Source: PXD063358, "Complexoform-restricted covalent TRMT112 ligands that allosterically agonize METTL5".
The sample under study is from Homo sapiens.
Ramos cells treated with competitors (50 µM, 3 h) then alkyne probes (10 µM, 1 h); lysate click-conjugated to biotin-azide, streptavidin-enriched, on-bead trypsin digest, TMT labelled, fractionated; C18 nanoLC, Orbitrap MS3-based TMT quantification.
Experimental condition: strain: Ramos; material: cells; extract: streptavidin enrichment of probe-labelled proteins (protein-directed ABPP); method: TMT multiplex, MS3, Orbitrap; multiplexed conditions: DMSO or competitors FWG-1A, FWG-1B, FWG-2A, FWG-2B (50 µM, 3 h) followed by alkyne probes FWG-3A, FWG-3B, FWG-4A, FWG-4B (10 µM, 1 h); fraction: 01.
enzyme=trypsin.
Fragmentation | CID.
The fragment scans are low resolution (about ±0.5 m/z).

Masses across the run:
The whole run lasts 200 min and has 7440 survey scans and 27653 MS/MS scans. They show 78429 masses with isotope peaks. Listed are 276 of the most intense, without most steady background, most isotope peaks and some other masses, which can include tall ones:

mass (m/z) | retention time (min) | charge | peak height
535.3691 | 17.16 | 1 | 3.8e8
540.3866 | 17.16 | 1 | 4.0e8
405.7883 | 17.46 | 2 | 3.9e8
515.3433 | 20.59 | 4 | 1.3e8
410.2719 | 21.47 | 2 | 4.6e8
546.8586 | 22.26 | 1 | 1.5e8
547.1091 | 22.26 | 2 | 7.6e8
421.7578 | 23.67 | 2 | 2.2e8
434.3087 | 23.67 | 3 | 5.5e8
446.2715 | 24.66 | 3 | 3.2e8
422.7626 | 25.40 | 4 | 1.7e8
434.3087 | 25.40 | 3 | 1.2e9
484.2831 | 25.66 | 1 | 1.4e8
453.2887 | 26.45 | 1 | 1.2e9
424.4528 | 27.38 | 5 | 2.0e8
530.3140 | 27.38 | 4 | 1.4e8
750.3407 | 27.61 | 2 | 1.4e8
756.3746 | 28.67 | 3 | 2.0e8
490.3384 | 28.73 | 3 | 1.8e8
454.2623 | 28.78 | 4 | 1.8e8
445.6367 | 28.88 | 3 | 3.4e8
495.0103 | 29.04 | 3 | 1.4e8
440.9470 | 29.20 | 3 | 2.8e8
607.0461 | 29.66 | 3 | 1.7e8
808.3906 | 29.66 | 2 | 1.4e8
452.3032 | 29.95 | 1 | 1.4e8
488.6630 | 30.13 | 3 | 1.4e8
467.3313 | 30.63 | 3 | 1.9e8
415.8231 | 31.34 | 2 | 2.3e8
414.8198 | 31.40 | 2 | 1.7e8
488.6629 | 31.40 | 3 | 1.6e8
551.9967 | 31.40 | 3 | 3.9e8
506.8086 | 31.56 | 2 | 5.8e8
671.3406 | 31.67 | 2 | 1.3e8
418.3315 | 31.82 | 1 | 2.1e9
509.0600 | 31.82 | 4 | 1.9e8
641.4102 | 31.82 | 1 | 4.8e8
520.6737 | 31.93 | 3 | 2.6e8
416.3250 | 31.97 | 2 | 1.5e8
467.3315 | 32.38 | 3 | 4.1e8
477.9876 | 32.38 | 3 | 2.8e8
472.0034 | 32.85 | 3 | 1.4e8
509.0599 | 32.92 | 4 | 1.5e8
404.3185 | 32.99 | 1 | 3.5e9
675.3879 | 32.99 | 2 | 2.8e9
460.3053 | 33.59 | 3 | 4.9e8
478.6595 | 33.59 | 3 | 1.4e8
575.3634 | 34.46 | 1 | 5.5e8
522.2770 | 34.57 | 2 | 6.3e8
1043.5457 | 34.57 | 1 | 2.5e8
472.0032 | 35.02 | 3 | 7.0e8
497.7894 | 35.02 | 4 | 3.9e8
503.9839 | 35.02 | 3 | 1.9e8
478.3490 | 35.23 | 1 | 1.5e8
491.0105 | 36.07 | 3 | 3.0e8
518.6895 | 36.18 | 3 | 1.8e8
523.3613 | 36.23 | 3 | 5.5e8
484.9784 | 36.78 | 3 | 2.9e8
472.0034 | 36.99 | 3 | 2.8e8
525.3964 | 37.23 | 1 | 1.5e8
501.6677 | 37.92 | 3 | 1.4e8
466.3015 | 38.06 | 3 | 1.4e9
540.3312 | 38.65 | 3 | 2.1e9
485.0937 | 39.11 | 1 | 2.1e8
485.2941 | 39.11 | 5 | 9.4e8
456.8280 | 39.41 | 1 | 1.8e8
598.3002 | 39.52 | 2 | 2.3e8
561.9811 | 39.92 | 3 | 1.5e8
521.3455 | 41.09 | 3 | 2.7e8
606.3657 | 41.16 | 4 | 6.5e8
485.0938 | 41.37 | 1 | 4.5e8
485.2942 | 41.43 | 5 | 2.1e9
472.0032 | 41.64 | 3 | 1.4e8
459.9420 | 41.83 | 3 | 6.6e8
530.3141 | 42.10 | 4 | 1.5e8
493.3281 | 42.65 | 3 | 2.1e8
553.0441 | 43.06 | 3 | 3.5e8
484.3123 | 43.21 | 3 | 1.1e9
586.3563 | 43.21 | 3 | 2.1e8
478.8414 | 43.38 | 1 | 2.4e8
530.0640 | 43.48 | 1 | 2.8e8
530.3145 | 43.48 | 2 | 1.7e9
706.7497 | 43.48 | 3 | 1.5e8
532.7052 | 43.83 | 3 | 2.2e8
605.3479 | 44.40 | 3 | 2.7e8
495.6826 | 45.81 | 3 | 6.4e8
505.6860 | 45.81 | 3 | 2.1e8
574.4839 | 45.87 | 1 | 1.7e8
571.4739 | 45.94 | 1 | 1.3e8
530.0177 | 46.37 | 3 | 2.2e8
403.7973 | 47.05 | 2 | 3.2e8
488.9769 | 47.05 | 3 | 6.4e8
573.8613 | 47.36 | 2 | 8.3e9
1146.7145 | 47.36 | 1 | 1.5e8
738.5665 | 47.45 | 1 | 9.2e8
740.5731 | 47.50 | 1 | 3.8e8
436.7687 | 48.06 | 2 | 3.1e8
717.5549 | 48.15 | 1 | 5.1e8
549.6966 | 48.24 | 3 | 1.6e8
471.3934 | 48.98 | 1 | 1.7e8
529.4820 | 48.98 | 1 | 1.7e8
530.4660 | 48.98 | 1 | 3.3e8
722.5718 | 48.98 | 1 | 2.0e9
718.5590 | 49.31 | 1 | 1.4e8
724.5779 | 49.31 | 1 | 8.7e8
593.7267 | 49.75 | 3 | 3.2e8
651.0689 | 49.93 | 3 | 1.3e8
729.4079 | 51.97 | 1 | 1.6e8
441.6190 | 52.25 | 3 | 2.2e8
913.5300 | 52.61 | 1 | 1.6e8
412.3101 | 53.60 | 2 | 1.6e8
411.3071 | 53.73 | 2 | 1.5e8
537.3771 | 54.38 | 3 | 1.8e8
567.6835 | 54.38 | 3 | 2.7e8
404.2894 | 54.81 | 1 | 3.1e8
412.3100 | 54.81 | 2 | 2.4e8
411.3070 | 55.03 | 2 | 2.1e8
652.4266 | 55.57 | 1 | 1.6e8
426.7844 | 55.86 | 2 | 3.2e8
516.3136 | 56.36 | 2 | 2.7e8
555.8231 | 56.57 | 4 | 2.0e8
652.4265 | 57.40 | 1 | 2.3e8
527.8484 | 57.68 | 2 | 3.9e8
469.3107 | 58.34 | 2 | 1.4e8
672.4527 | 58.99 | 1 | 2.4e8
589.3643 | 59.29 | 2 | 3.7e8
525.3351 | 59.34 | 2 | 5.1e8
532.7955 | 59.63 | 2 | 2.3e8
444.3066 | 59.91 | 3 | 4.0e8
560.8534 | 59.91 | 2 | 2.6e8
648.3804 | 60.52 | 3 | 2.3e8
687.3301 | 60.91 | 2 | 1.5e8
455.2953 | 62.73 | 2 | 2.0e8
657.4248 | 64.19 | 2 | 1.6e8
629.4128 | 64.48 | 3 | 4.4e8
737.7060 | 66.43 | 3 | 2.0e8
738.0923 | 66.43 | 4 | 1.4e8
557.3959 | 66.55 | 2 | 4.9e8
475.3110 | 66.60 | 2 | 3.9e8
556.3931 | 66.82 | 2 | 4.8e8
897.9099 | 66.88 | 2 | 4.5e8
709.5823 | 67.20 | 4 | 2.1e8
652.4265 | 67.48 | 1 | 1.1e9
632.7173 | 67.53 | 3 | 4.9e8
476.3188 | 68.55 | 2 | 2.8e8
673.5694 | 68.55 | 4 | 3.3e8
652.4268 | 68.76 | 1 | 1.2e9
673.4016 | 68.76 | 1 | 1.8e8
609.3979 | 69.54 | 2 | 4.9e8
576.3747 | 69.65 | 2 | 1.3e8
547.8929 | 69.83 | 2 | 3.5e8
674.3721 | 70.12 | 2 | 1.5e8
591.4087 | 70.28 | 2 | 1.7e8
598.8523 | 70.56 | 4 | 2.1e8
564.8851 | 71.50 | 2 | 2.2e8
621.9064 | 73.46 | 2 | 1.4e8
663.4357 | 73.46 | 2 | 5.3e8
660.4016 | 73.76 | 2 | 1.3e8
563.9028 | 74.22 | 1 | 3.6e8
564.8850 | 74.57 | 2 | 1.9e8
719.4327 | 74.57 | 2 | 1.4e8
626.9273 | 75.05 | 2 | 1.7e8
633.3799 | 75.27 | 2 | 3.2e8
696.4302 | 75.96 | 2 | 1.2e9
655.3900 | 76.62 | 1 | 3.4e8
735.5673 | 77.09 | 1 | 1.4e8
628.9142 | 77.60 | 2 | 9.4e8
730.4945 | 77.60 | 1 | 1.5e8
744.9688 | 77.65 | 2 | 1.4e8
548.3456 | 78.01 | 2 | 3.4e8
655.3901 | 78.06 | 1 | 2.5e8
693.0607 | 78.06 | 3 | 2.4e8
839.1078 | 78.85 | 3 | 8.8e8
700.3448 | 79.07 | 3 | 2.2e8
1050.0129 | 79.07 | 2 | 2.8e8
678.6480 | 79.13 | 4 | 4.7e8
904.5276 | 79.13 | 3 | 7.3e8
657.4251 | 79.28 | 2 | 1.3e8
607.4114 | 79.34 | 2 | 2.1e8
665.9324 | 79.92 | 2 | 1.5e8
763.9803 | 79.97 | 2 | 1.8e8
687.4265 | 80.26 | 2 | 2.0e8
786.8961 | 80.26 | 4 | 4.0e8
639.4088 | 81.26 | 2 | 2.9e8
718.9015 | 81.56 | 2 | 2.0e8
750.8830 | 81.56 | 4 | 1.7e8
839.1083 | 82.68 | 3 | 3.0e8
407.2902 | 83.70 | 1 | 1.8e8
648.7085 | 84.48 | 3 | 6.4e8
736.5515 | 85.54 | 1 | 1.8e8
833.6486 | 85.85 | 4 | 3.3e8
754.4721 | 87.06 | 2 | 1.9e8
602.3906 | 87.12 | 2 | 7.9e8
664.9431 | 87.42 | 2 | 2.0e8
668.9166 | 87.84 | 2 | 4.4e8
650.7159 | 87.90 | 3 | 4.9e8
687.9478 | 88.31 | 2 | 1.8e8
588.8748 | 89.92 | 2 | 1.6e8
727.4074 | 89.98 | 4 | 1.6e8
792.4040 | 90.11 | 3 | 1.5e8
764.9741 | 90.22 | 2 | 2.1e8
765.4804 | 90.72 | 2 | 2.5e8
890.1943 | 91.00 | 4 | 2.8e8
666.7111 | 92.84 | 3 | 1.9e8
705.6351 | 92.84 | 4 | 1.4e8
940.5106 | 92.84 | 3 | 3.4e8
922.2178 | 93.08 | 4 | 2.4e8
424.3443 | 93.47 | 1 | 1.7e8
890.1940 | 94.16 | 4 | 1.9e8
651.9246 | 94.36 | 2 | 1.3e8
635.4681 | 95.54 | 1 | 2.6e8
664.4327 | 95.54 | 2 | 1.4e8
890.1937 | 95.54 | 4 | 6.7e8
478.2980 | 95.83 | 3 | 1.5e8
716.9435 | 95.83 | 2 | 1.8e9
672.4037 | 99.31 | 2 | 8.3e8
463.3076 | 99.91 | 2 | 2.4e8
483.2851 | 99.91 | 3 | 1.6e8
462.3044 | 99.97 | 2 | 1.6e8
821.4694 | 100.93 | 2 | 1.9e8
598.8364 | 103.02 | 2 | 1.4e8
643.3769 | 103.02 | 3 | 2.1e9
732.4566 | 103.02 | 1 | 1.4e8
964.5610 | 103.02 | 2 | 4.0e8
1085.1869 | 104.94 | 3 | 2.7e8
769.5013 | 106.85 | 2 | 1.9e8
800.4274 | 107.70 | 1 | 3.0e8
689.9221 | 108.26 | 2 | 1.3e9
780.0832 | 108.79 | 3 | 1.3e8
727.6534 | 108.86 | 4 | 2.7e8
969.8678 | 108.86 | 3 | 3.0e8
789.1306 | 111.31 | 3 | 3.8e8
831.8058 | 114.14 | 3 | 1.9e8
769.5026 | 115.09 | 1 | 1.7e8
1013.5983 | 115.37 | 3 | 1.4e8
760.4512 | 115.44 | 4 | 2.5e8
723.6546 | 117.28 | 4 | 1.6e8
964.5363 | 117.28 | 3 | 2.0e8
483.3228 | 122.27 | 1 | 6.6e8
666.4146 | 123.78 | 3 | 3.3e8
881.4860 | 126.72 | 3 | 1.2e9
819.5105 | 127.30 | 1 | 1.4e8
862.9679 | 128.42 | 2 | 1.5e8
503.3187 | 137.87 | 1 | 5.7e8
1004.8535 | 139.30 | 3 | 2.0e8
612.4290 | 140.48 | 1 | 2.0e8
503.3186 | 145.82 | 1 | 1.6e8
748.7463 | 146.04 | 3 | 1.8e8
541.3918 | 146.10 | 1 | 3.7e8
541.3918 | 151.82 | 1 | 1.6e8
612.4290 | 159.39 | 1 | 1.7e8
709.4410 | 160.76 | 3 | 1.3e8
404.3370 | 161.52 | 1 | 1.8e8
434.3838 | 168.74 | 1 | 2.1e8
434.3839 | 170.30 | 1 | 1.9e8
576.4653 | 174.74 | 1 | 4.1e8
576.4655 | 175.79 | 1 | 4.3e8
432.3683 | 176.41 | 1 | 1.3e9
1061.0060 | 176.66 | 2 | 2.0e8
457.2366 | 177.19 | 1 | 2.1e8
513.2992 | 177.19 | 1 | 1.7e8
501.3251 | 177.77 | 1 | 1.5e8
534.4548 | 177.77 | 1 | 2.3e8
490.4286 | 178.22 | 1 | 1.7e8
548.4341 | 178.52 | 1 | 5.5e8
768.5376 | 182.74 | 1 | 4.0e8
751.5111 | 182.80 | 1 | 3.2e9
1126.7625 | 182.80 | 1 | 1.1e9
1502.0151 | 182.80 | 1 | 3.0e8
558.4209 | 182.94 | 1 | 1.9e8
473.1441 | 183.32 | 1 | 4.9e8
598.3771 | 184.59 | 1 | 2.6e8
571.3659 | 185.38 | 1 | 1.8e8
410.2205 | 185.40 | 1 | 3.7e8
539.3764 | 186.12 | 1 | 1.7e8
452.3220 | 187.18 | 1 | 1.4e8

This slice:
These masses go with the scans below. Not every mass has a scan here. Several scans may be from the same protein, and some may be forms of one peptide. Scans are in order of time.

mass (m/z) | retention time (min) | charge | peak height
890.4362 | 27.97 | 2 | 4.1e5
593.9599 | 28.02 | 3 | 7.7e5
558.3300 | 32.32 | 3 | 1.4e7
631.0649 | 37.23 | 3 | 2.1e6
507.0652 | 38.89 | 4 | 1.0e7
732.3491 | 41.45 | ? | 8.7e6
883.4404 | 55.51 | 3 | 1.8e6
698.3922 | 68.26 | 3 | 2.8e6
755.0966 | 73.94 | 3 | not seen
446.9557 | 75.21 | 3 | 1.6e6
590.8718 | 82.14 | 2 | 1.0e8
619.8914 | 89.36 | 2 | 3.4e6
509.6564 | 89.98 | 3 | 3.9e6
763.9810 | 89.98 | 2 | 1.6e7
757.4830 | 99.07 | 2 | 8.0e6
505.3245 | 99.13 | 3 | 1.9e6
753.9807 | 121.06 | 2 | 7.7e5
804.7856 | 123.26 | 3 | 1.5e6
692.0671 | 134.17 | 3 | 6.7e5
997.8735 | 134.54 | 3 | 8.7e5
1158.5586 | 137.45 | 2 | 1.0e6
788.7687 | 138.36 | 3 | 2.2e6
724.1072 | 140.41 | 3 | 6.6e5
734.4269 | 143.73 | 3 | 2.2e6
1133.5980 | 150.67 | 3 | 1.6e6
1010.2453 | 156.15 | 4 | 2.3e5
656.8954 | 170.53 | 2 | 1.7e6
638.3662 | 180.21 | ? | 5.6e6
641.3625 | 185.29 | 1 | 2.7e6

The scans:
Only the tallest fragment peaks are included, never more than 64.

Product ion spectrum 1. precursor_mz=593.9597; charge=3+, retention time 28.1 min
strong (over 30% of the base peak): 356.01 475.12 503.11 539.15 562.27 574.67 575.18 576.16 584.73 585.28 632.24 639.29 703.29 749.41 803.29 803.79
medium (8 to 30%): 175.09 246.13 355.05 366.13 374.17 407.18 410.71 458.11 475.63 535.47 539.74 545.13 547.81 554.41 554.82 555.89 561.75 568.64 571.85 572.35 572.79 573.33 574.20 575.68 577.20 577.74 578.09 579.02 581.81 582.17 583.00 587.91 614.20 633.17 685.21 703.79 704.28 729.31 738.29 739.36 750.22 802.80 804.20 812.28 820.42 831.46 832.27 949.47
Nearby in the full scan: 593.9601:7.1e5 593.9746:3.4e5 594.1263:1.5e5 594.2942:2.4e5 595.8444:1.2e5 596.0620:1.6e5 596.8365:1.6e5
Call: [TMTpro]-DVTEAEQAEEQAR (confidence 99%)
Source protein: Transducin beta-like protein 3 (TBL3, Q12788)
Fragment ions: {"175.09": "y1", "246.13": "y2", "374.17": "y3", "475.12": "b6²⁺", "503.11": "y4", "539.15": "b7²⁺", "574.67": "b8²⁺", "632.24": "y5", "633.17": "y5 M+1", "639.29": "b9²⁺", "703.29": "y6", "703.79": "b10²⁺", "749.41": "b4", "750.22": "b4 M+1", "803.29": "b12²⁺", "820.42": "b5", "831.46": "y7", "832.27": "y7 M+1", "949.47": "b6"}

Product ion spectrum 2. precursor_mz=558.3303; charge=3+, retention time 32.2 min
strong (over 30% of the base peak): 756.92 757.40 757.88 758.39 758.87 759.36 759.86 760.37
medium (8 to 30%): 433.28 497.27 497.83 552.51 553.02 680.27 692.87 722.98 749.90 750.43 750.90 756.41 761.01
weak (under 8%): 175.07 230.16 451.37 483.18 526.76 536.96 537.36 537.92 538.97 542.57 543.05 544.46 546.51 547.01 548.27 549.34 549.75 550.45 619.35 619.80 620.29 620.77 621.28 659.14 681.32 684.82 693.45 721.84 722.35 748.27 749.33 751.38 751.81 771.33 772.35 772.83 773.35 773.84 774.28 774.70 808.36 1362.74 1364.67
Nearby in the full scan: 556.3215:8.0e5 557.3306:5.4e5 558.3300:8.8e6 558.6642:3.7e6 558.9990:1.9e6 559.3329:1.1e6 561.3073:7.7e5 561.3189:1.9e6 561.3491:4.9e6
Call: [TMTpro]-QK[TMTpro]QPFFNR (confidence 90%)
Source protein: CDKN2A-interacting protein (CDKN2AIP, Q9NXV6)
Fragment ions: {"175.07": "y1", "433.28": "b1", "497.27": "b3²⁺", "552.51": "precursor-H2O³⁺", "619.35": "b5²⁺", "680.27": "y5", "692.87": "b6²⁺", "750.43": "b7²⁺", "808.36": "y6"}

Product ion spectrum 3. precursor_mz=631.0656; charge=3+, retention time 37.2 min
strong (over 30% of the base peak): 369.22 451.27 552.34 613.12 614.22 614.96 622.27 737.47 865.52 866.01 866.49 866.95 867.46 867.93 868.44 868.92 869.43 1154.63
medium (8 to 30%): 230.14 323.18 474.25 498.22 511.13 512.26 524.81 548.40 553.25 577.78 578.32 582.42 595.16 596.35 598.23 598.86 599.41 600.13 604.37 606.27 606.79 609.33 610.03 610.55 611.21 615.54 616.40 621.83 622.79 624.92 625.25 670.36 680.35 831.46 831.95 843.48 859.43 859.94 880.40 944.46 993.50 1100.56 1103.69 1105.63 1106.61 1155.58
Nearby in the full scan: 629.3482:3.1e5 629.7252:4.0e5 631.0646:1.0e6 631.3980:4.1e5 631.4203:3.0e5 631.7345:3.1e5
Call: [TMTpro]-K[TMTpro]PLTYQTK[TMTpro] (confidence 99%)
Source protein: Chromosome transmission fidelity protein 18 homolog (CHTF18, Q8WVB6)
Fragment ions: {"369.22": "b1²⁺", "451.27": "y1", "474.25": "b3²⁺", "524.81": "b4²⁺", "552.34": "y2", "553.25": "y2 M+1", "578.32": "y7²⁺", "606.27": "b5²⁺", "625.25": "precursor-H2O³⁺", "670.36": "b6²⁺", "680.35": "y3", "737.47": "b1", "843.48": "y4", "944.46": "y5", "1154.63": "y7", "1155.58": "y7 M+1"}

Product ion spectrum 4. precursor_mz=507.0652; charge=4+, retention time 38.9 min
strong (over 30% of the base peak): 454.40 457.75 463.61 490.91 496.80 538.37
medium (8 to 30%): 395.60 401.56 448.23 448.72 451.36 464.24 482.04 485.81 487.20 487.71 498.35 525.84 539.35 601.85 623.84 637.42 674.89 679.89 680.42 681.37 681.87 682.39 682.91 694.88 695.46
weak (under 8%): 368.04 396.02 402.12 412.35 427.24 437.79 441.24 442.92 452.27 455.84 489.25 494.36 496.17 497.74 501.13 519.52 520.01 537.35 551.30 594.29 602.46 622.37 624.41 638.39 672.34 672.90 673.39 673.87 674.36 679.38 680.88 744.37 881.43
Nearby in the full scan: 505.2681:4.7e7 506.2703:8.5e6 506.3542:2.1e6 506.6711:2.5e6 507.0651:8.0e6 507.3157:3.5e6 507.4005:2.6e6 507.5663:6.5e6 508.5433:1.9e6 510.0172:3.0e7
Call: [TMTpro]-K[TMTpro]HINTWVSK[TMTpro] (confidence 98%)
Source protein: Serpin B9 (SERPINB9, P50453)
Fragment ions: {"412.35": "y4²⁺", "451.36": "y1", "452.27": "y1 M+1", "463.61": "b6³⁺", "496.80": "b7³⁺", "525.84": "b8³⁺", "538.37": "y2", "539.35": "y2 M+1", "601.85": "b5²⁺", "637.42": "y3", "638.39": "y3 M+1", "694.88": "b6²⁺"}

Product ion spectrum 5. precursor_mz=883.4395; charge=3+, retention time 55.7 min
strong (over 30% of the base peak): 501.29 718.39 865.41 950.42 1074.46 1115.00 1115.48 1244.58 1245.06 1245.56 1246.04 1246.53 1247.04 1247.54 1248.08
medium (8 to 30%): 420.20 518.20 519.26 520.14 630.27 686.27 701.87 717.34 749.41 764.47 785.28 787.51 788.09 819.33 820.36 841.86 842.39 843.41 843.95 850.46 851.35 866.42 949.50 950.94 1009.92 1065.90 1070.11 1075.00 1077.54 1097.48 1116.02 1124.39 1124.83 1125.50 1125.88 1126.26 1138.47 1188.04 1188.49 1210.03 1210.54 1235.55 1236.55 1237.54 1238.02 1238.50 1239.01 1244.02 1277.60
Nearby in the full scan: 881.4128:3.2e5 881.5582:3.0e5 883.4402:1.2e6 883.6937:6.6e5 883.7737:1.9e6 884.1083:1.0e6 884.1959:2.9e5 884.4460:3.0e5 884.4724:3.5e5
Relative to scan 1, the neutral mass is about 868.44 Da heavier. The peaks in common include that scan's b4, b5 and b6. Moved by the same mass, divided by the ion's charge: that scan's b10²⁺ to 1138.47 (b17²⁺ here), b12²⁺ to 1237.54 (b19²⁺ here).
Call: [TMTpro]-DVTEAEQAEEQARQEEQVVR (confidence 99%)
Source protein: Transducin beta-like protein 3 (TBL3, Q12788)
Fragment ions: {"420.20": "b1", "501.29": "y4", "519.26": "b2", "630.27": "y5", "686.27": "y11²⁺", "749.41": "b4", "820.36": "b5", "850.46": "y14²⁺", "949.50": "b6", "950.42": "y16²⁺", "1009.92": "b15²⁺", "1074.46": "b16²⁺", "1077.54": "b7", "1115.48": "y19²⁺", "1138.47": "b17²⁺", "1188.04": "b18²⁺", "1237.54": "b19²⁺", "1277.60": "b9"}

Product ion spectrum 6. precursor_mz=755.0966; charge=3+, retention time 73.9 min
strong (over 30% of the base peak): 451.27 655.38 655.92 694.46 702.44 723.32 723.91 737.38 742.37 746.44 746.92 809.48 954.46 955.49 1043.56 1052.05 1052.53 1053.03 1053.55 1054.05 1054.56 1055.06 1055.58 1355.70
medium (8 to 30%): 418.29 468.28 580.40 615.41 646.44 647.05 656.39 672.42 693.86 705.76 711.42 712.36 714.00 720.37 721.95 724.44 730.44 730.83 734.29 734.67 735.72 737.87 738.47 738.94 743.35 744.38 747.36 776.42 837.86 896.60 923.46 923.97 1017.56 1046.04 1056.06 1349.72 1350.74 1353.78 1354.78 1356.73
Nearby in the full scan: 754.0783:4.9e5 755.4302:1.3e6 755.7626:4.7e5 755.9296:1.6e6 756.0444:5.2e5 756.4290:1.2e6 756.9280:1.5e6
Call: [TMTpro]-LTAWTK[TMTpro]PDC[Carbamidomethyl]MK[TMTpro] (confidence 99%)
Source protein: Serpin B9 (SERPINB9, P50453)
Fragment ions: {"418.29": "b1", "451.27": "y1", "646.44": "b6-H2O²⁺", "655.38": "b6²⁺", "693.86": "y6²⁺", "742.37": "y3", "743.35": "y3 M+1", "744.38": "y7²⁺", "776.42": "b4", "837.86": "y8²⁺", "923.97": "y10²⁺", "954.46": "y5", "955.49": "y5 M+1"}

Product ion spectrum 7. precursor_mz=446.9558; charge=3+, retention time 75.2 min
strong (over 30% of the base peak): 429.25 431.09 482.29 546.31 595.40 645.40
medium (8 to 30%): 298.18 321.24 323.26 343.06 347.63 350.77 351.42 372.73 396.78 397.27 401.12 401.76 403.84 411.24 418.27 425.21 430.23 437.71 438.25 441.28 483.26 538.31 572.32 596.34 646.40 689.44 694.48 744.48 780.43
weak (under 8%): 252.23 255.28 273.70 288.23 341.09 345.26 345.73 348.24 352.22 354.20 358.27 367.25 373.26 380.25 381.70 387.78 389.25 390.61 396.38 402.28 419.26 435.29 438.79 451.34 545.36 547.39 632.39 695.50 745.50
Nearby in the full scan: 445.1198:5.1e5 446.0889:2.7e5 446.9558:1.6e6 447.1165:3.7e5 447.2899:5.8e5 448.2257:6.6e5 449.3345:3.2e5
Call: [TMTpro]-LQVVLGHLR (confidence 99%)
Source protein: 3-ketoacyl-CoA thiolase, peroxisomal (ACAA1, P09110)
Fragment ions: {"288.23": "y2", "298.18": "y5²⁺", "347.63": "y6²⁺", "372.73": "b4²⁺", "397.27": "y7²⁺", "418.27": "b1", "425.21": "y3", "429.25": "b5²⁺", "441.28": "precursor-H2O³⁺", "482.29": "y4", "483.26": "y4 M+1", "546.31": "b2", "547.39": "b2 M+1", "595.40": "y5", "596.34": "y5 M+1", "645.40": "b3", "646.40": "b3 M+1", "694.48": "y6", "695.50": "y6 M+1", "744.48": "b4", "745.50": "b4 M+1"}

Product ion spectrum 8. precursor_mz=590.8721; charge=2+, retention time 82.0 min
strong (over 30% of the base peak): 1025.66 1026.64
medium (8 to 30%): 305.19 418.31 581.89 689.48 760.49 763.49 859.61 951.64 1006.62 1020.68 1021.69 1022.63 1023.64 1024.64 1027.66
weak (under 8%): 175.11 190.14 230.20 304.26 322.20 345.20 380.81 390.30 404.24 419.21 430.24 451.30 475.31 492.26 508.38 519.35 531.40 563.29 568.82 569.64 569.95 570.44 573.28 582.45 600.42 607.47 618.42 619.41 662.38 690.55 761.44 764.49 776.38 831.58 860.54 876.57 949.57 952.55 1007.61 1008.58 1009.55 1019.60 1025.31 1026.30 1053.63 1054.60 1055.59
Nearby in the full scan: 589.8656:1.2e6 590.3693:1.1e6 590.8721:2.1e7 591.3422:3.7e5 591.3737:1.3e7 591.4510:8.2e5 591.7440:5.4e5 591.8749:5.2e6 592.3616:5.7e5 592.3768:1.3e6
Call: [TMTpro]-ILGTFLGR (confidence 90%)
Source protein: Ankyrin repeat and IBR domain-containing protein 1 (ANKIB1, Q9P2G1)
Fragment ions: {"175.11": "y1", "345.20": "y3", "390.30": "a1", "418.31": "b1", "419.21": "b1 M+1", "531.40": "b2", "570.44": "b3-H2O", "581.89": "precursor-H2O²⁺", "689.48": "b4", "690.55": "b4 M+1", "763.49": "y7", "764.49": "y7 M+1", "949.57": "b6", "1006.62": "b7", "1007.61": "b7 M+1"}

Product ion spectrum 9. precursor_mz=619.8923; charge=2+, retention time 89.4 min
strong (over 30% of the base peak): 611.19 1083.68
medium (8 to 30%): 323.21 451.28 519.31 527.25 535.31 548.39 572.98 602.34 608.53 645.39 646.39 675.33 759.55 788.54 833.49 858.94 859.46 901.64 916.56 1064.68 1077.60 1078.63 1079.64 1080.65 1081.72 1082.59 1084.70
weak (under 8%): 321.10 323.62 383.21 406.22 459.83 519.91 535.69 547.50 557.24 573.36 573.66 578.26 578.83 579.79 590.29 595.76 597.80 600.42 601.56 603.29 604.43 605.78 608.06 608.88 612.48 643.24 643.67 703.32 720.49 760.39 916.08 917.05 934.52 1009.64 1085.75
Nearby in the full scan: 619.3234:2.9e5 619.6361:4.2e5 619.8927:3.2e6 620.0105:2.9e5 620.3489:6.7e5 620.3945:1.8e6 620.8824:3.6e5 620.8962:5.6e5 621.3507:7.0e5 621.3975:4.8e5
Call: [TMTpro]-TIVGLLYR (confidence 99%)
Source protein: Probable helicase senataxin (SETX, Q7Z333)
Fragment ions: {"321.10": "y2-NH3", "406.22": "b1", "451.28": "y3", "519.31": "b2", "600.42": "b3-H2O", "611.19": "precursor-H2O²⁺", "675.33": "b4", "703.32": "y6-NH3", "720.49": "y6", "788.54": "b5", "833.49": "y7", "901.64": "b6", "1064.68": "b7"}

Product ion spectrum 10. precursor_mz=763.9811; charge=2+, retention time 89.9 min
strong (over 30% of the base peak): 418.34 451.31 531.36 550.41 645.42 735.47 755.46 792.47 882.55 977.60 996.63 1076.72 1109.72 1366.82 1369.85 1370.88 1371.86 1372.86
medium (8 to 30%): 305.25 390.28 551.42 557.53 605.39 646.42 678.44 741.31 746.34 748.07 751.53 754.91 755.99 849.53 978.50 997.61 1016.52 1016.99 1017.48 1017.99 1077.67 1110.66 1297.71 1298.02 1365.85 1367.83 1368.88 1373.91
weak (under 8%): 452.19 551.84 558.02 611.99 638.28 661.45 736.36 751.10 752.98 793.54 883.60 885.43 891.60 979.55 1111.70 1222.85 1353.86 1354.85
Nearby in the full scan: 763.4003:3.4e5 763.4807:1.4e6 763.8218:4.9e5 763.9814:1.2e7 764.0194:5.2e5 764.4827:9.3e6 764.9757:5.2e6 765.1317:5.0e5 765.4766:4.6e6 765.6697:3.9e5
Call: [TMTpro]-ILNFGQVK[TMTpro] (confidence 98%)
Source protein: Phosphatidylserine decarboxylase proenzyme, mitochondrial (PISD, Q9UG56)
Fragment ions: {"390.28": "a1", "418.34": "b1", "451.31": "y1", "452.19": "y1 M+1", "531.36": "b2", "550.41": "y2", "645.42": "b3", "646.42": "b3 M+1", "661.45": "y3-NH3", "678.44": "y3", "735.47": "y4", "736.36": "y4 M+1", "755.46": "precursor-H2O²⁺", "792.47": "b4", "793.54": "b4 M+1", "849.53": "b5", "882.55": "y5", "883.60": "y5 M+1", "977.60": "b6", "978.50": "b6 M+1", "996.63": "y6", "997.61": "y6 M+1", "1076.72": "b7", "1077.67": "b7 M+1", "1109.72": "y7", "1110.66": "y7 M+1"}

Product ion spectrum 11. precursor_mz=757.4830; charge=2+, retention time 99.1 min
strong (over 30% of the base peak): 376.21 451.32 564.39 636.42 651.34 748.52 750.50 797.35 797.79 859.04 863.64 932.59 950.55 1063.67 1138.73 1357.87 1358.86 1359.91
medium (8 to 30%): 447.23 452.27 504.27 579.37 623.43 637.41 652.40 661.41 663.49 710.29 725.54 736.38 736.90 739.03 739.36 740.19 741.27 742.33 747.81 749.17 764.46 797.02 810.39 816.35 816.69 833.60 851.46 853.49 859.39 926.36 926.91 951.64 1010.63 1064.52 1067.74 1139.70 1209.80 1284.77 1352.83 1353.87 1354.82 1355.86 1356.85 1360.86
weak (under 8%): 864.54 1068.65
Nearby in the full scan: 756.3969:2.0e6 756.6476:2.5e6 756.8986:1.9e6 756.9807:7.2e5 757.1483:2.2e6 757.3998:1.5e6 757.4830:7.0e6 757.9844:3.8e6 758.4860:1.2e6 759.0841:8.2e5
Call: [TMTpro]-AAGFISVLK[TMTpro] (confidence 99%)
Source protein: Solute carrier family 2, facilitated glucose transporter member 5 (SLC2A5, P22732)
Fragment ions: {"376.21": "b1", "447.23": "b2", "451.32": "y1", "452.27": "y1 M+1", "504.27": "b3", "564.39": "y2", "623.43": "a4", "651.34": "b4", "652.40": "b4 M+1", "663.49": "y3", "748.52": "precursor-H2O²⁺", "750.50": "y4", "764.46": "b5", "851.46": "b6", "863.64": "y5", "864.54": "y5 M+1", "932.59": "b7-H2O", "950.55": "b7", "951.64": "b7 M+1", "1010.63": "y6", "1063.67": "b8", "1064.52": "b8 M+1", "1067.74": "y7", "1068.65": "y7 M+1", "1138.73": "y8", "1139.70": "y8 M+1"}

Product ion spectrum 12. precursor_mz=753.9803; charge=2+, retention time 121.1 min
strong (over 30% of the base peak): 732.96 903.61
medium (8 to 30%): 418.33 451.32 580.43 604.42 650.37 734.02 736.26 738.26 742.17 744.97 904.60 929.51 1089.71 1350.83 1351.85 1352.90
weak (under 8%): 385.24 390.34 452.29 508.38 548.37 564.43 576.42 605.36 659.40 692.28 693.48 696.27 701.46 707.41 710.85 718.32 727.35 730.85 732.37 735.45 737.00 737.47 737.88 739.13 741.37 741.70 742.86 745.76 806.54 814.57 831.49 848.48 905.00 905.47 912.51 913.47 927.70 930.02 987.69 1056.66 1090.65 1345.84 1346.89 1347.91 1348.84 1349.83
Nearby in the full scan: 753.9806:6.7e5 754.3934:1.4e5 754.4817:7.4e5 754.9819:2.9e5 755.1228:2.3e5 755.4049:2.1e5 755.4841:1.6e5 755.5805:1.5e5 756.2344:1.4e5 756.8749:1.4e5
Call: [TMTpro]-LWPLLEK[TMTpro] (confidence 50%); [TMTpro]-LWPLIEK[TMTpro] (confidence 50%)
The I/L forms fit the peaks equally well.
Source protein: Serine/threonine-protein kinase 11-interacting protein (STK11IP, Q8N1F8) (or a close relative)
Fragment ions, assuming the first: {"390.34": "a1", "418.33": "b1", "451.32": "y1", "576.42": "a2", "580.43": "y2", "604.42": "b2", "605.36": "b2 M+1", "693.48": "y3", "701.46": "b3", "744.97": "precursor-H2O²⁺", "806.54": "y4", "814.57": "b4", "903.61": "y5", "904.60": "y5 M+1", "927.70": "b5", "1056.66": "b6", "1089.71": "y6", "1090.65": "y6 M+1"}

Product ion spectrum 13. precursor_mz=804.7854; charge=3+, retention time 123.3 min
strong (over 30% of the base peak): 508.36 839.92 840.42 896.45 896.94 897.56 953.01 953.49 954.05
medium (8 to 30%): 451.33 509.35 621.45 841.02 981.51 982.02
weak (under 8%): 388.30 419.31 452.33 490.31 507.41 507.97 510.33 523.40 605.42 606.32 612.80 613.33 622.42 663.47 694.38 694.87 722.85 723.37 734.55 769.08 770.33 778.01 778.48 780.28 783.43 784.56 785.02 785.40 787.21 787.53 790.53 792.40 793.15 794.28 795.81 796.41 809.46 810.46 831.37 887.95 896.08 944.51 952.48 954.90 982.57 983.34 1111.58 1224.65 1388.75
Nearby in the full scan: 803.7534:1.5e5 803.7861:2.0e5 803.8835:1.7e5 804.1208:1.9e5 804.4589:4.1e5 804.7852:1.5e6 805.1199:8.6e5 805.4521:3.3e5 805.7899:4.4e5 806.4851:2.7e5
Call: [TMTpro]-NSVGFSSQLYGYALLGK[TMTpro] (confidence 99%)
Source protein: Small ribosomal subunit protein mS27 (MRPS27, Q92552)
Fragment ions: {"419.31": "b1", "451.33": "y1", "452.33": "y1 M+1", "490.31": "y2-H2O", "508.36": "y2", "509.35": "y2 M+1", "605.42": "b3", "606.32": "b3 M+1", "621.45": "y3", "622.42": "y3 M+1", "694.38": "b10²⁺", "722.85": "b11²⁺", "734.55": "y4", "787.53": "y5-H2O", "792.40": "b5-NH3", "809.46": "b5", "810.46": "b5 M+1", "840.42": "b13²⁺", "896.94": "b14²⁺", "953.49": "b15²⁺", "982.02": "b16²⁺", "1111.58": "b8", "1224.65": "b9"}

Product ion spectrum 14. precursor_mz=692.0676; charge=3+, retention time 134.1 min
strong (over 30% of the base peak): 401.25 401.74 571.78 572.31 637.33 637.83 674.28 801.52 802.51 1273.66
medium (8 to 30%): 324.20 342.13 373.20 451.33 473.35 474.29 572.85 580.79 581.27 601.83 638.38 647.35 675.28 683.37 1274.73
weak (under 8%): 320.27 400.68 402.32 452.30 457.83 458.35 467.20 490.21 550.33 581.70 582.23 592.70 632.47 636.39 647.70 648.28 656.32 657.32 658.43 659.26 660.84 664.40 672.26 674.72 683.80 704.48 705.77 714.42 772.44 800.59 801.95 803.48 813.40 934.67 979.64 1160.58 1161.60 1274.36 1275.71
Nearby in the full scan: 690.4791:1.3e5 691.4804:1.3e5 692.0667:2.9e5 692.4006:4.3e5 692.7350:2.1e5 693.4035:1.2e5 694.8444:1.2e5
Call: [TMTpro]-FDFPVSYLPGPVK[TMTpro] (confidence 99%)
Source protein: Sphingomyelin phosphodiesterase 4 (SMPD4, Q9NXE4)
Fragment ions: {"324.20": "y3²⁺", "401.25": "y5²⁺", "451.33": "y1", "457.83": "y6²⁺", "550.33": "y2", "571.78": "b7-H2O²⁺", "580.79": "b7²⁺", "632.47": "y9²⁺", "637.83": "b8²⁺", "647.35": "y3", "704.48": "y4", "801.52": "y5", "1160.58": "b7", "1273.66": "b8"}

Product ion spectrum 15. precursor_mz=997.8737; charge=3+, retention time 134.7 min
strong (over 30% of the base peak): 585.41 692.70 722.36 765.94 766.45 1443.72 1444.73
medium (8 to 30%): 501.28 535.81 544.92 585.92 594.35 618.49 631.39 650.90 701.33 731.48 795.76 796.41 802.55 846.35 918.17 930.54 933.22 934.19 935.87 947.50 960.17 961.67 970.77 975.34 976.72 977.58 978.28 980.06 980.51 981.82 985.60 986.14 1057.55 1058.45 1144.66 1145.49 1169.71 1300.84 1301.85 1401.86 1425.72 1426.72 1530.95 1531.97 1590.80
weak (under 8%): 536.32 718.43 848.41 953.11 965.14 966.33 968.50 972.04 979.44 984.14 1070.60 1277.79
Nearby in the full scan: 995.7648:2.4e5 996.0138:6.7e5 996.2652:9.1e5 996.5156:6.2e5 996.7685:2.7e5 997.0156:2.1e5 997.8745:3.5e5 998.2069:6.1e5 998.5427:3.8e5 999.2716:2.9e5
Call: [TMTpro]-LSLLAQASVITFPSDSPQNSSQLQR (confidence 99%)
Source protein: Probable helicase senataxin (SETX, Q7Z333)
Fragment ions: {"618.49": "b3", "631.39": "y5", "701.33": "y6-NH3", "718.43": "y6", "722.36": "y13²⁺", "731.48": "b4", "765.94": "b12-H2O²⁺", "795.76": "y14²⁺", "802.55": "b5", "846.35": "y15²⁺", "930.54": "b6", "968.50": "b16²⁺", "1057.55": "y9", "1058.45": "y9 M+1", "1070.60": "b8-H2O", "1144.66": "y10", "1145.49": "y10 M+1", "1169.71": "b9-H2O", "1300.84": "b10", "1301.85": "b10 M+1", "1401.86": "b11", "1425.72": "y13-H2O", "1426.72": "y13-NH3", "1443.72": "y13", "1444.73": "y13 M+1", "1530.95": "b12-H2O", "1531.97": "b12-H2O M+1", "1590.80": "y14"}

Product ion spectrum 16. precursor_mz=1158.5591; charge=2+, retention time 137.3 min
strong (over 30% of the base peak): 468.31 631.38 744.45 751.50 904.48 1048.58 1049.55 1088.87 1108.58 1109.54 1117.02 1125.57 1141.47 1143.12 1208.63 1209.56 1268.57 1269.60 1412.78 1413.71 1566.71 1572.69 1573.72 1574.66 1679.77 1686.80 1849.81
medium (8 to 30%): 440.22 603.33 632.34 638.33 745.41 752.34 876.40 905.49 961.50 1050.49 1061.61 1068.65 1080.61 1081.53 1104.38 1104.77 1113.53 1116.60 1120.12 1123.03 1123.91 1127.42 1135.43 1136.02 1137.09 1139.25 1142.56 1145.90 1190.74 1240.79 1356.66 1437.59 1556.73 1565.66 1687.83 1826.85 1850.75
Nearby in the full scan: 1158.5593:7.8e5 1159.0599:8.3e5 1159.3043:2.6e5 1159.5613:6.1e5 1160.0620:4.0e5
Call: [TMTpro]-YYLC[Carbamidomethyl]GFC[Carbamidomethyl]PAELFTNTR (confidence 99%)
Source protein: Luc7-like protein 3 (LUC7L3, O95232)
Fragment ions: {"440.22": "a1", "468.31": "b1", "603.33": "a2", "631.38": "b2", "632.34": "b2 M+1", "638.33": "y5", "744.45": "b3", "745.41": "b3 M+1", "751.50": "y6", "752.34": "y6 M+1", "876.40": "a4", "904.48": "b4", "905.49": "b4 M+1", "961.50": "b5", "1048.58": "y9", "1049.55": "y9 M+1", "1080.61": "a6", "1108.58": "b6", "1208.63": "y10", "1268.57": "b7", "1412.78": "y12", "1565.66": "b10", "1572.69": "y13"}

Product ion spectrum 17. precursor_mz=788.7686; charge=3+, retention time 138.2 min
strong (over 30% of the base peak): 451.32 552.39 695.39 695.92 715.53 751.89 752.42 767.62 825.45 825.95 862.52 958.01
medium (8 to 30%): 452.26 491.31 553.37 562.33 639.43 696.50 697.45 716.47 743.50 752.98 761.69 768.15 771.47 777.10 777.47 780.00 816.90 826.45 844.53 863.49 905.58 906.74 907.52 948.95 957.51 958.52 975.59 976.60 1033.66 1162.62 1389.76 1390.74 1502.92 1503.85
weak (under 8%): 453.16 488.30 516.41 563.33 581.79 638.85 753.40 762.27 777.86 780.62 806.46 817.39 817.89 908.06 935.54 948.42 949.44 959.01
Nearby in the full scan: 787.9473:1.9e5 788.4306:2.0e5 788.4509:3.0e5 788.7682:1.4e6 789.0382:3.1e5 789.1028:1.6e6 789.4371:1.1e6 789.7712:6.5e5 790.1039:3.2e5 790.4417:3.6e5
Call: [TMTpro]-WAPFVQENLLM[Oxidation]YTK[TMTpro] (confidence 99%)
Source protein: Sphingomyelin phosphodiesterase 4 (SMPD4, Q9NXE4)
Fragment ions: {"451.32": "y1", "452.26": "y1 M+1", "488.30": "y5²⁺", "491.31": "b1", "552.39": "y2", "553.37": "y2 M+1", "562.33": "b2", "563.33": "b2 M+1", "581.79": "b7²⁺", "638.85": "b8²⁺", "695.39": "b9²⁺", "715.53": "y3", "716.47": "y3 M+1", "751.89": "b10²⁺", "780.00": "y10²⁺", "806.46": "b4", "825.45": "b11²⁺", "844.53": "y4-H2O or y11-H2O²⁺", "862.52": "y4", "863.49": "y4 M+1", "905.58": "b5", "948.42": "b13-H2O²⁺", "957.51": "b13²⁺ or y5-H2O", "958.52": "y5-NH3", "975.59": "y5", "976.60": "y5 M+1", "1033.66": "b6", "1162.62": "b7", "1389.76": "b9", "1390.74": "b9 M+1", "1502.92": "b10", "1503.85": "b10 M+1"}

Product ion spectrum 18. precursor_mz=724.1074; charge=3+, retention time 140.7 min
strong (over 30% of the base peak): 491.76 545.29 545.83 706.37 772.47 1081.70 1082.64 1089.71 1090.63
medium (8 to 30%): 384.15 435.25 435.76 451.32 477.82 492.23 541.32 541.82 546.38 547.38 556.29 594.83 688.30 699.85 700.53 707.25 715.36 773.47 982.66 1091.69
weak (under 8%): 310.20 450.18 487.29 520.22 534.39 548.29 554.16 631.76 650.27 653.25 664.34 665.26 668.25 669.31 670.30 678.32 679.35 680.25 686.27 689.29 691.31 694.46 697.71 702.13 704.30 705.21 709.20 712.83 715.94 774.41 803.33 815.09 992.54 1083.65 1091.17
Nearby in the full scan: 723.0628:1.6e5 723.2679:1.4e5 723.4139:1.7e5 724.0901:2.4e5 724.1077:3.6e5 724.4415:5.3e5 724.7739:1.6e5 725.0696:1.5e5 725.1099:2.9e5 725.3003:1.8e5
Call: [TMTpro]-ELPQPLVPPLLLPHFR (confidence 90%)
Source protein: Rho GTPase-activating protein 9 (ARHGAP9, Q9BRR9)
Fragment ions: {"541.32": "b7²⁺", "545.29": "y9²⁺", "547.38": "b2", "548.29": "b2 M+1", "556.29": "y4", "594.83": "y10²⁺", "699.85": "y12²⁺", "772.47": "b4", "773.47": "b4 M+1", "982.66": "b6", "992.54": "y8", "1081.70": "b7", "1082.64": "b7 M+1", "1089.71": "y9", "1090.63": "y9 M+1"}

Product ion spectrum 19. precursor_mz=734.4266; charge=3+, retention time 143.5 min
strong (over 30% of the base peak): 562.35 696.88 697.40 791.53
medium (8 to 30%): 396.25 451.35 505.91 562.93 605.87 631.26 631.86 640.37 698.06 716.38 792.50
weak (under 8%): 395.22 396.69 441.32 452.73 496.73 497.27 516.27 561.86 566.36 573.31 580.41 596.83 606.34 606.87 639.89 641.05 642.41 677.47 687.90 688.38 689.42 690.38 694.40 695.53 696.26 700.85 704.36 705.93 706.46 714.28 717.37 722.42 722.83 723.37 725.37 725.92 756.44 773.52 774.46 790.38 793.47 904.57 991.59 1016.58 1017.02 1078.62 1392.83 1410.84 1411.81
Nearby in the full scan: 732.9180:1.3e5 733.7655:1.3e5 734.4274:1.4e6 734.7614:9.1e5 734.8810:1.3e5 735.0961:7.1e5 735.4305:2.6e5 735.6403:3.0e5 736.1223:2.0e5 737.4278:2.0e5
Call: [TMTpro]-SALFSSLLSSLPQDK[TMTpro] (confidence 99%)
Source protein: Beta/gamma crystallin domain-containing protein 1 (CRYBG1, Q9Y4K1)
Fragment ions: {"396.25": "y4²⁺", "451.35": "y1", "505.91": "b7²⁺", "562.35": "b8²⁺", "566.36": "y2", "605.87": "b9²⁺", "640.37": "b10-H2O²⁺", "694.40": "y3", "697.40": "b11-H2O²⁺", "705.93": "b11²⁺", "773.52": "y4-H2O", "791.53": "y4", "904.57": "y5", "991.59": "y6", "1078.62": "y7", "1392.83": "b11-H2O", "1410.84": "b11", "1411.81": "b11 M+1"}

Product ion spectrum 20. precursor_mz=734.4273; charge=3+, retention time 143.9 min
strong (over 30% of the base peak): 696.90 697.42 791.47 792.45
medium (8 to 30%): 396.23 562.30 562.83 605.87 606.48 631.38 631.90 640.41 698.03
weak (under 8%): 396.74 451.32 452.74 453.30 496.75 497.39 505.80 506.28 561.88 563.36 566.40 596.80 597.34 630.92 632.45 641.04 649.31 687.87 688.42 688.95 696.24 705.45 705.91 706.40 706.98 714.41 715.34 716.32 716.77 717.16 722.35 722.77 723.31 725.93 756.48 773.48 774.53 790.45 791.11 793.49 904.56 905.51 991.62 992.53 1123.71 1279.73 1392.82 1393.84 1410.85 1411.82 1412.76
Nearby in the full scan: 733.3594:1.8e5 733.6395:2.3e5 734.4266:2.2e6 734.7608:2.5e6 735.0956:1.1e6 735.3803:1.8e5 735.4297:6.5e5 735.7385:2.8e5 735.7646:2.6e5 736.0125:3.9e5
The same precursor as scan 19 and at about the same time. The peaks in common include scan 19's b11, b11²⁺, y1, y2, y4, y4²⁺, y5 and y6.
Call: [TMTpro]-SALFSSLLSSLPQDK[TMTpro] (confidence 99%)
Source protein: Beta/gamma crystallin domain-containing protein 1 (CRYBG1, Q9Y4K1)
Fragment ions: {"396.23": "y4²⁺", "451.32": "y1", "505.80": "b7²⁺", "562.30": "b8²⁺", "566.40": "y2", "605.87": "b9²⁺", "640.41": "b10-H2O²⁺", "696.90": "y10²⁺ or b11-H2O²⁺", "705.91": "b11²⁺", "773.48": "y4-H2O", "791.47": "y4", "792.45": "y4 M+1", "904.56": "y5", "905.51": "y5 M+1", "991.62": "y6", "992.53": "y6 M+1", "1123.71": "b8", "1392.82": "b11-H2O", "1393.84": "b11-H2O M+1", "1410.85": "b11"}

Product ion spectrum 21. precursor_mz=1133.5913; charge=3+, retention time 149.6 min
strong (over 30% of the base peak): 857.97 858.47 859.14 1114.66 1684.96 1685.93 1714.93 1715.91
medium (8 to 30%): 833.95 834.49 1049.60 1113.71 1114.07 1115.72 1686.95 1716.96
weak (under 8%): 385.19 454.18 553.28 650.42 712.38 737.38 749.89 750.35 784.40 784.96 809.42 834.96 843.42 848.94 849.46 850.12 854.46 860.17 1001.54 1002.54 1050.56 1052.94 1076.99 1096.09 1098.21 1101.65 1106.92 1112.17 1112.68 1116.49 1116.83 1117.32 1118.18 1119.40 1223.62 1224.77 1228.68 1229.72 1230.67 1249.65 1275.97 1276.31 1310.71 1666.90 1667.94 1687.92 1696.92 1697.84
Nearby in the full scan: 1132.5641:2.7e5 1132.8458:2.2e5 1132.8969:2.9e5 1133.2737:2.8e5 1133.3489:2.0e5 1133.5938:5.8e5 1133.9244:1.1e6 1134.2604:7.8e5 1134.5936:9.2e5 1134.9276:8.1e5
Call: [TMTpro]-YLSWFLPTEGSVPPPLSSSPGGTSPSPPPR (confidence 90%)
Source protein: Sphingomyelin phosphodiesterase 4 (SMPD4, Q9NXE4)
Fragment ions: {"553.28": "y5", "712.38": "y15²⁺", "737.38": "y7", "809.42": "y17²⁺", "833.95": "b12-H2O²⁺", "848.94": "y18-H2O²⁺", "854.46": "b4", "857.97": "y18²⁺", "1001.54": "b5", "1002.54": "b5 M+1", "1049.60": "y11", "1050.56": "y11 M+1", "1114.66": "b6", "1115.72": "b6 M+1", "1223.62": "y13", "1224.77": "y13 M+1", "1310.71": "y14", "1666.90": "b12-H2O", "1684.96": "b12", "1685.93": "b12 M+1", "1696.92": "y18-H2O", "1714.93": "y18", "1715.91": "y18 M+1"}

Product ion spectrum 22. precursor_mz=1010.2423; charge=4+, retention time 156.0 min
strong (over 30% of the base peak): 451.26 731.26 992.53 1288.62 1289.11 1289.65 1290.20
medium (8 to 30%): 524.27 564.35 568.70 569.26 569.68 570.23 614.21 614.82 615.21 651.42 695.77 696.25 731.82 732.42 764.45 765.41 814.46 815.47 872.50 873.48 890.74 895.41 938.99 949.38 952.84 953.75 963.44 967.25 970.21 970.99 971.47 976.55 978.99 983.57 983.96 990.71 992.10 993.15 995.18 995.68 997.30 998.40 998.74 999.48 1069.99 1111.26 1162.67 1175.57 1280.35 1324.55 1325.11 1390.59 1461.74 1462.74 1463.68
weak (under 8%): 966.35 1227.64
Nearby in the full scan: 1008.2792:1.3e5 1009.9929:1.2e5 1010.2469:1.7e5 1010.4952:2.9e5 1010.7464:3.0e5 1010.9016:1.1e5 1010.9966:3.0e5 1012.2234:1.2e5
Call: [TMTpro]-SSWVMTC[Carbamidomethyl]AYAPSGNFVAC[Carbamidomethyl]GGLDNIC[Carbamidomethyl]SIYSLK[TMTpro] isolated at M+1 (confidence 50%); [TMTpro]-SSWVMTC[Carbamidomethyl]AYAPSGN[Deamidated]FVAC[Carbamidomethyl]GGLDNIC[Carbamidomethyl]SIYSLK[TMTpro] (confidence 15%); [TMTpro]-SSWVMTC[Carbamidomethyl]AYAPSGNFVAC[Carbamidomethyl]GGLDN[Deamidated]IC[Carbamidomethyl]SIYSLK[TMTpro] (confidence 10%)
Source protein: Guanine nucleotide-binding protein G(I)/G(S)/G(T) subunit beta-2 (GNB2, P62879), if the peptide is right
Fragment ions, assuming the first: {"451.26": "y1", "564.35": "y2", "651.42": "y3", "731.26": "b10²⁺", "764.45": "b4", "765.41": "b4 M+1", "814.46": "y4", "815.47": "y4 M+1", "872.50": "y13²⁺", "895.41": "b5", "1111.26": "y17²⁺", "1227.64": "b8", "1289.11": "y21²⁺", "1390.59": "b9", "1461.74": "b10", "1462.74": "b10 M+1"}

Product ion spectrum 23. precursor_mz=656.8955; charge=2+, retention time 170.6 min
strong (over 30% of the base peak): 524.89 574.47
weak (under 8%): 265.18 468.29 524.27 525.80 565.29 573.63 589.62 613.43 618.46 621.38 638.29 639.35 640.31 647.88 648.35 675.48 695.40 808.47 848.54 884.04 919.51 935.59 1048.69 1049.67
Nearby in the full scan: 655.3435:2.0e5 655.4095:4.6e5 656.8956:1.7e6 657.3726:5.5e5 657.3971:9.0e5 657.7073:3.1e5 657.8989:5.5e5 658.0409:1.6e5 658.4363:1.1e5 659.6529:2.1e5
Call: [TMTpro]-SLLGPYLVF (confidence 90%)
Source protein: RNA cytidine acetyltransferase (NAT10, Q9H0A0)
Fragment ions: {"265.18": "y2", "618.46": "b3", "647.88": "precursor-H2O²⁺", "675.48": "b4", "695.40": "y6", "935.59": "b6", "1048.69": "b7", "1049.67": "b7 M+1"}

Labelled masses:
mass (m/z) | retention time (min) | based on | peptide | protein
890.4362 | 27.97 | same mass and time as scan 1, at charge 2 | [TMTpro]-DVTEAEQAEEQAR | TBL3
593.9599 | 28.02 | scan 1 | [TMTpro]-DVTEAEQAEEQAR | TBL3
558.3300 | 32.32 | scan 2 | [TMTpro]-QK[TMTpro]QPFFNR | CDKN2AIP
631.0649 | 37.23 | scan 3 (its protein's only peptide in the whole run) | [TMTpro]-K[TMTpro]PLTYQTK[TMTpro] | CHTF18 (rests on one peptide)
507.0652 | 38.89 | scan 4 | [TMTpro]-K[TMTpro]HINTWVSK[TMTpro] | SERPINB9
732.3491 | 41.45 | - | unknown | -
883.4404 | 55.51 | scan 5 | [TMTpro]-DVTEAEQAEEQARQEEQVVR | TBL3
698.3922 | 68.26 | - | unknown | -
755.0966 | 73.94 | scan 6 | [TMTpro]-LTAWTK[TMTpro]PDC[Carbamidomethyl]MK[TMTpro] | SERPINB9
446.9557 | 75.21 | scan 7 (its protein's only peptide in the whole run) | [TMTpro]-LQVVLGHLR | ACAA1 (rests on one peptide)
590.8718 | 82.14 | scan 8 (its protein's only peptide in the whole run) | [TMTpro]-ILGTFLGR | ANKIB1 (rests on one peptide)
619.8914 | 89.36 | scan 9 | [TMTpro]-TIVGLLYR | SETX
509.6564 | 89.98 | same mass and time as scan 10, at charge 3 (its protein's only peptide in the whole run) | [TMTpro]-ILNFGQVK[TMTpro] | PISD (rests on one peptide)
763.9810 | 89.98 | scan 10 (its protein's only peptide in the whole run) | [TMTpro]-ILNFGQVK[TMTpro] | PISD (rests on one peptide)
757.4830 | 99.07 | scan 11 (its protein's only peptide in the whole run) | [TMTpro]-AAGFISVLK[TMTpro] | SLC2A5 (rests on one peptide)
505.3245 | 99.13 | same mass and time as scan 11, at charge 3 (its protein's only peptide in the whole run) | [TMTpro]-AAGFISVLK[TMTpro] | SLC2A5 (rests on one peptide)
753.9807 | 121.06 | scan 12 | [TMTpro]-LWPLLEK[TMTpro] (I or L uncertain) | STK11IP (or a close relative)
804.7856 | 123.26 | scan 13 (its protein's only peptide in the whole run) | [TMTpro]-NSVGFSSQLYGYALLGK[TMTpro] | MRPS27 (rests on one peptide)
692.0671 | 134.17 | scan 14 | [TMTpro]-FDFPVSYLPGPVK[TMTpro] | SMPD4
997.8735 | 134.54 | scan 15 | [TMTpro]-LSLLAQASVITFPSDSPQNSSQLQR | SETX
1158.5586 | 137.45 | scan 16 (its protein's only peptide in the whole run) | [TMTpro]-YYLC[Carbamidomethyl]GFC[Carbamidomethyl]PAELFTNTR | LUC7L3 (rests on one peptide)
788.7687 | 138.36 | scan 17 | [TMTpro]-WAPFVQENLLM[Oxidation]YTK[TMTpro] | SMPD4
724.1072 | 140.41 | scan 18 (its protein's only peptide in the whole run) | [TMTpro]-ELPQPLVPPLLLPHFR | ARHGAP9 (rests on one peptide)
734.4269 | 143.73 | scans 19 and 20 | [TMTpro]-SALFSSLLSSLPQDK[TMTpro] | CRYBG1
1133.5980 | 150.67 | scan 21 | [TMTpro]-YLSWFLPTEGSVPPPLSSSPGGTSPSPPPR | SMPD4
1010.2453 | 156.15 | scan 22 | [TMTpro]-SSWVMTC[Carbamidomethyl]AYAPSGNFVAC[Carbamidomethyl]GGLDNIC[Carbamidomethyl]SIYSLK[TMTpro] isolated at M+1 (uncertain) | GNB2, if the peptide is right
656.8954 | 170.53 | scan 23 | [TMTpro]-SLLGPYLVF | NAT10
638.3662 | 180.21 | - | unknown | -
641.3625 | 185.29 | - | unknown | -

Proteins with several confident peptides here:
- Scans 1 and 5: 2 peptides of Transducin beta-like protein 3 (TBL3, Q12788). These scans cover residues 634-653 of its 808 residues.
- Scans 4 and 6: 2 peptides of Serpin B9 (SERPINB9, P50453). These scans cover residues 130-138 and 251-261 of its 376 residues.
- Scans 9 and 15: 2 peptides of Probable helicase senataxin (SETX, Q7Z333). These scans cover residues 965-989 and 1972-1979 of its 2677 residues.
- Scans 14, 17 and 21: 3 peptides of Sphingomyelin phosphodiesterase 4 (SMPD4, Q9NXE4). These scans cover residues 146-158, 230-259 and 469-482 of its 866 residues.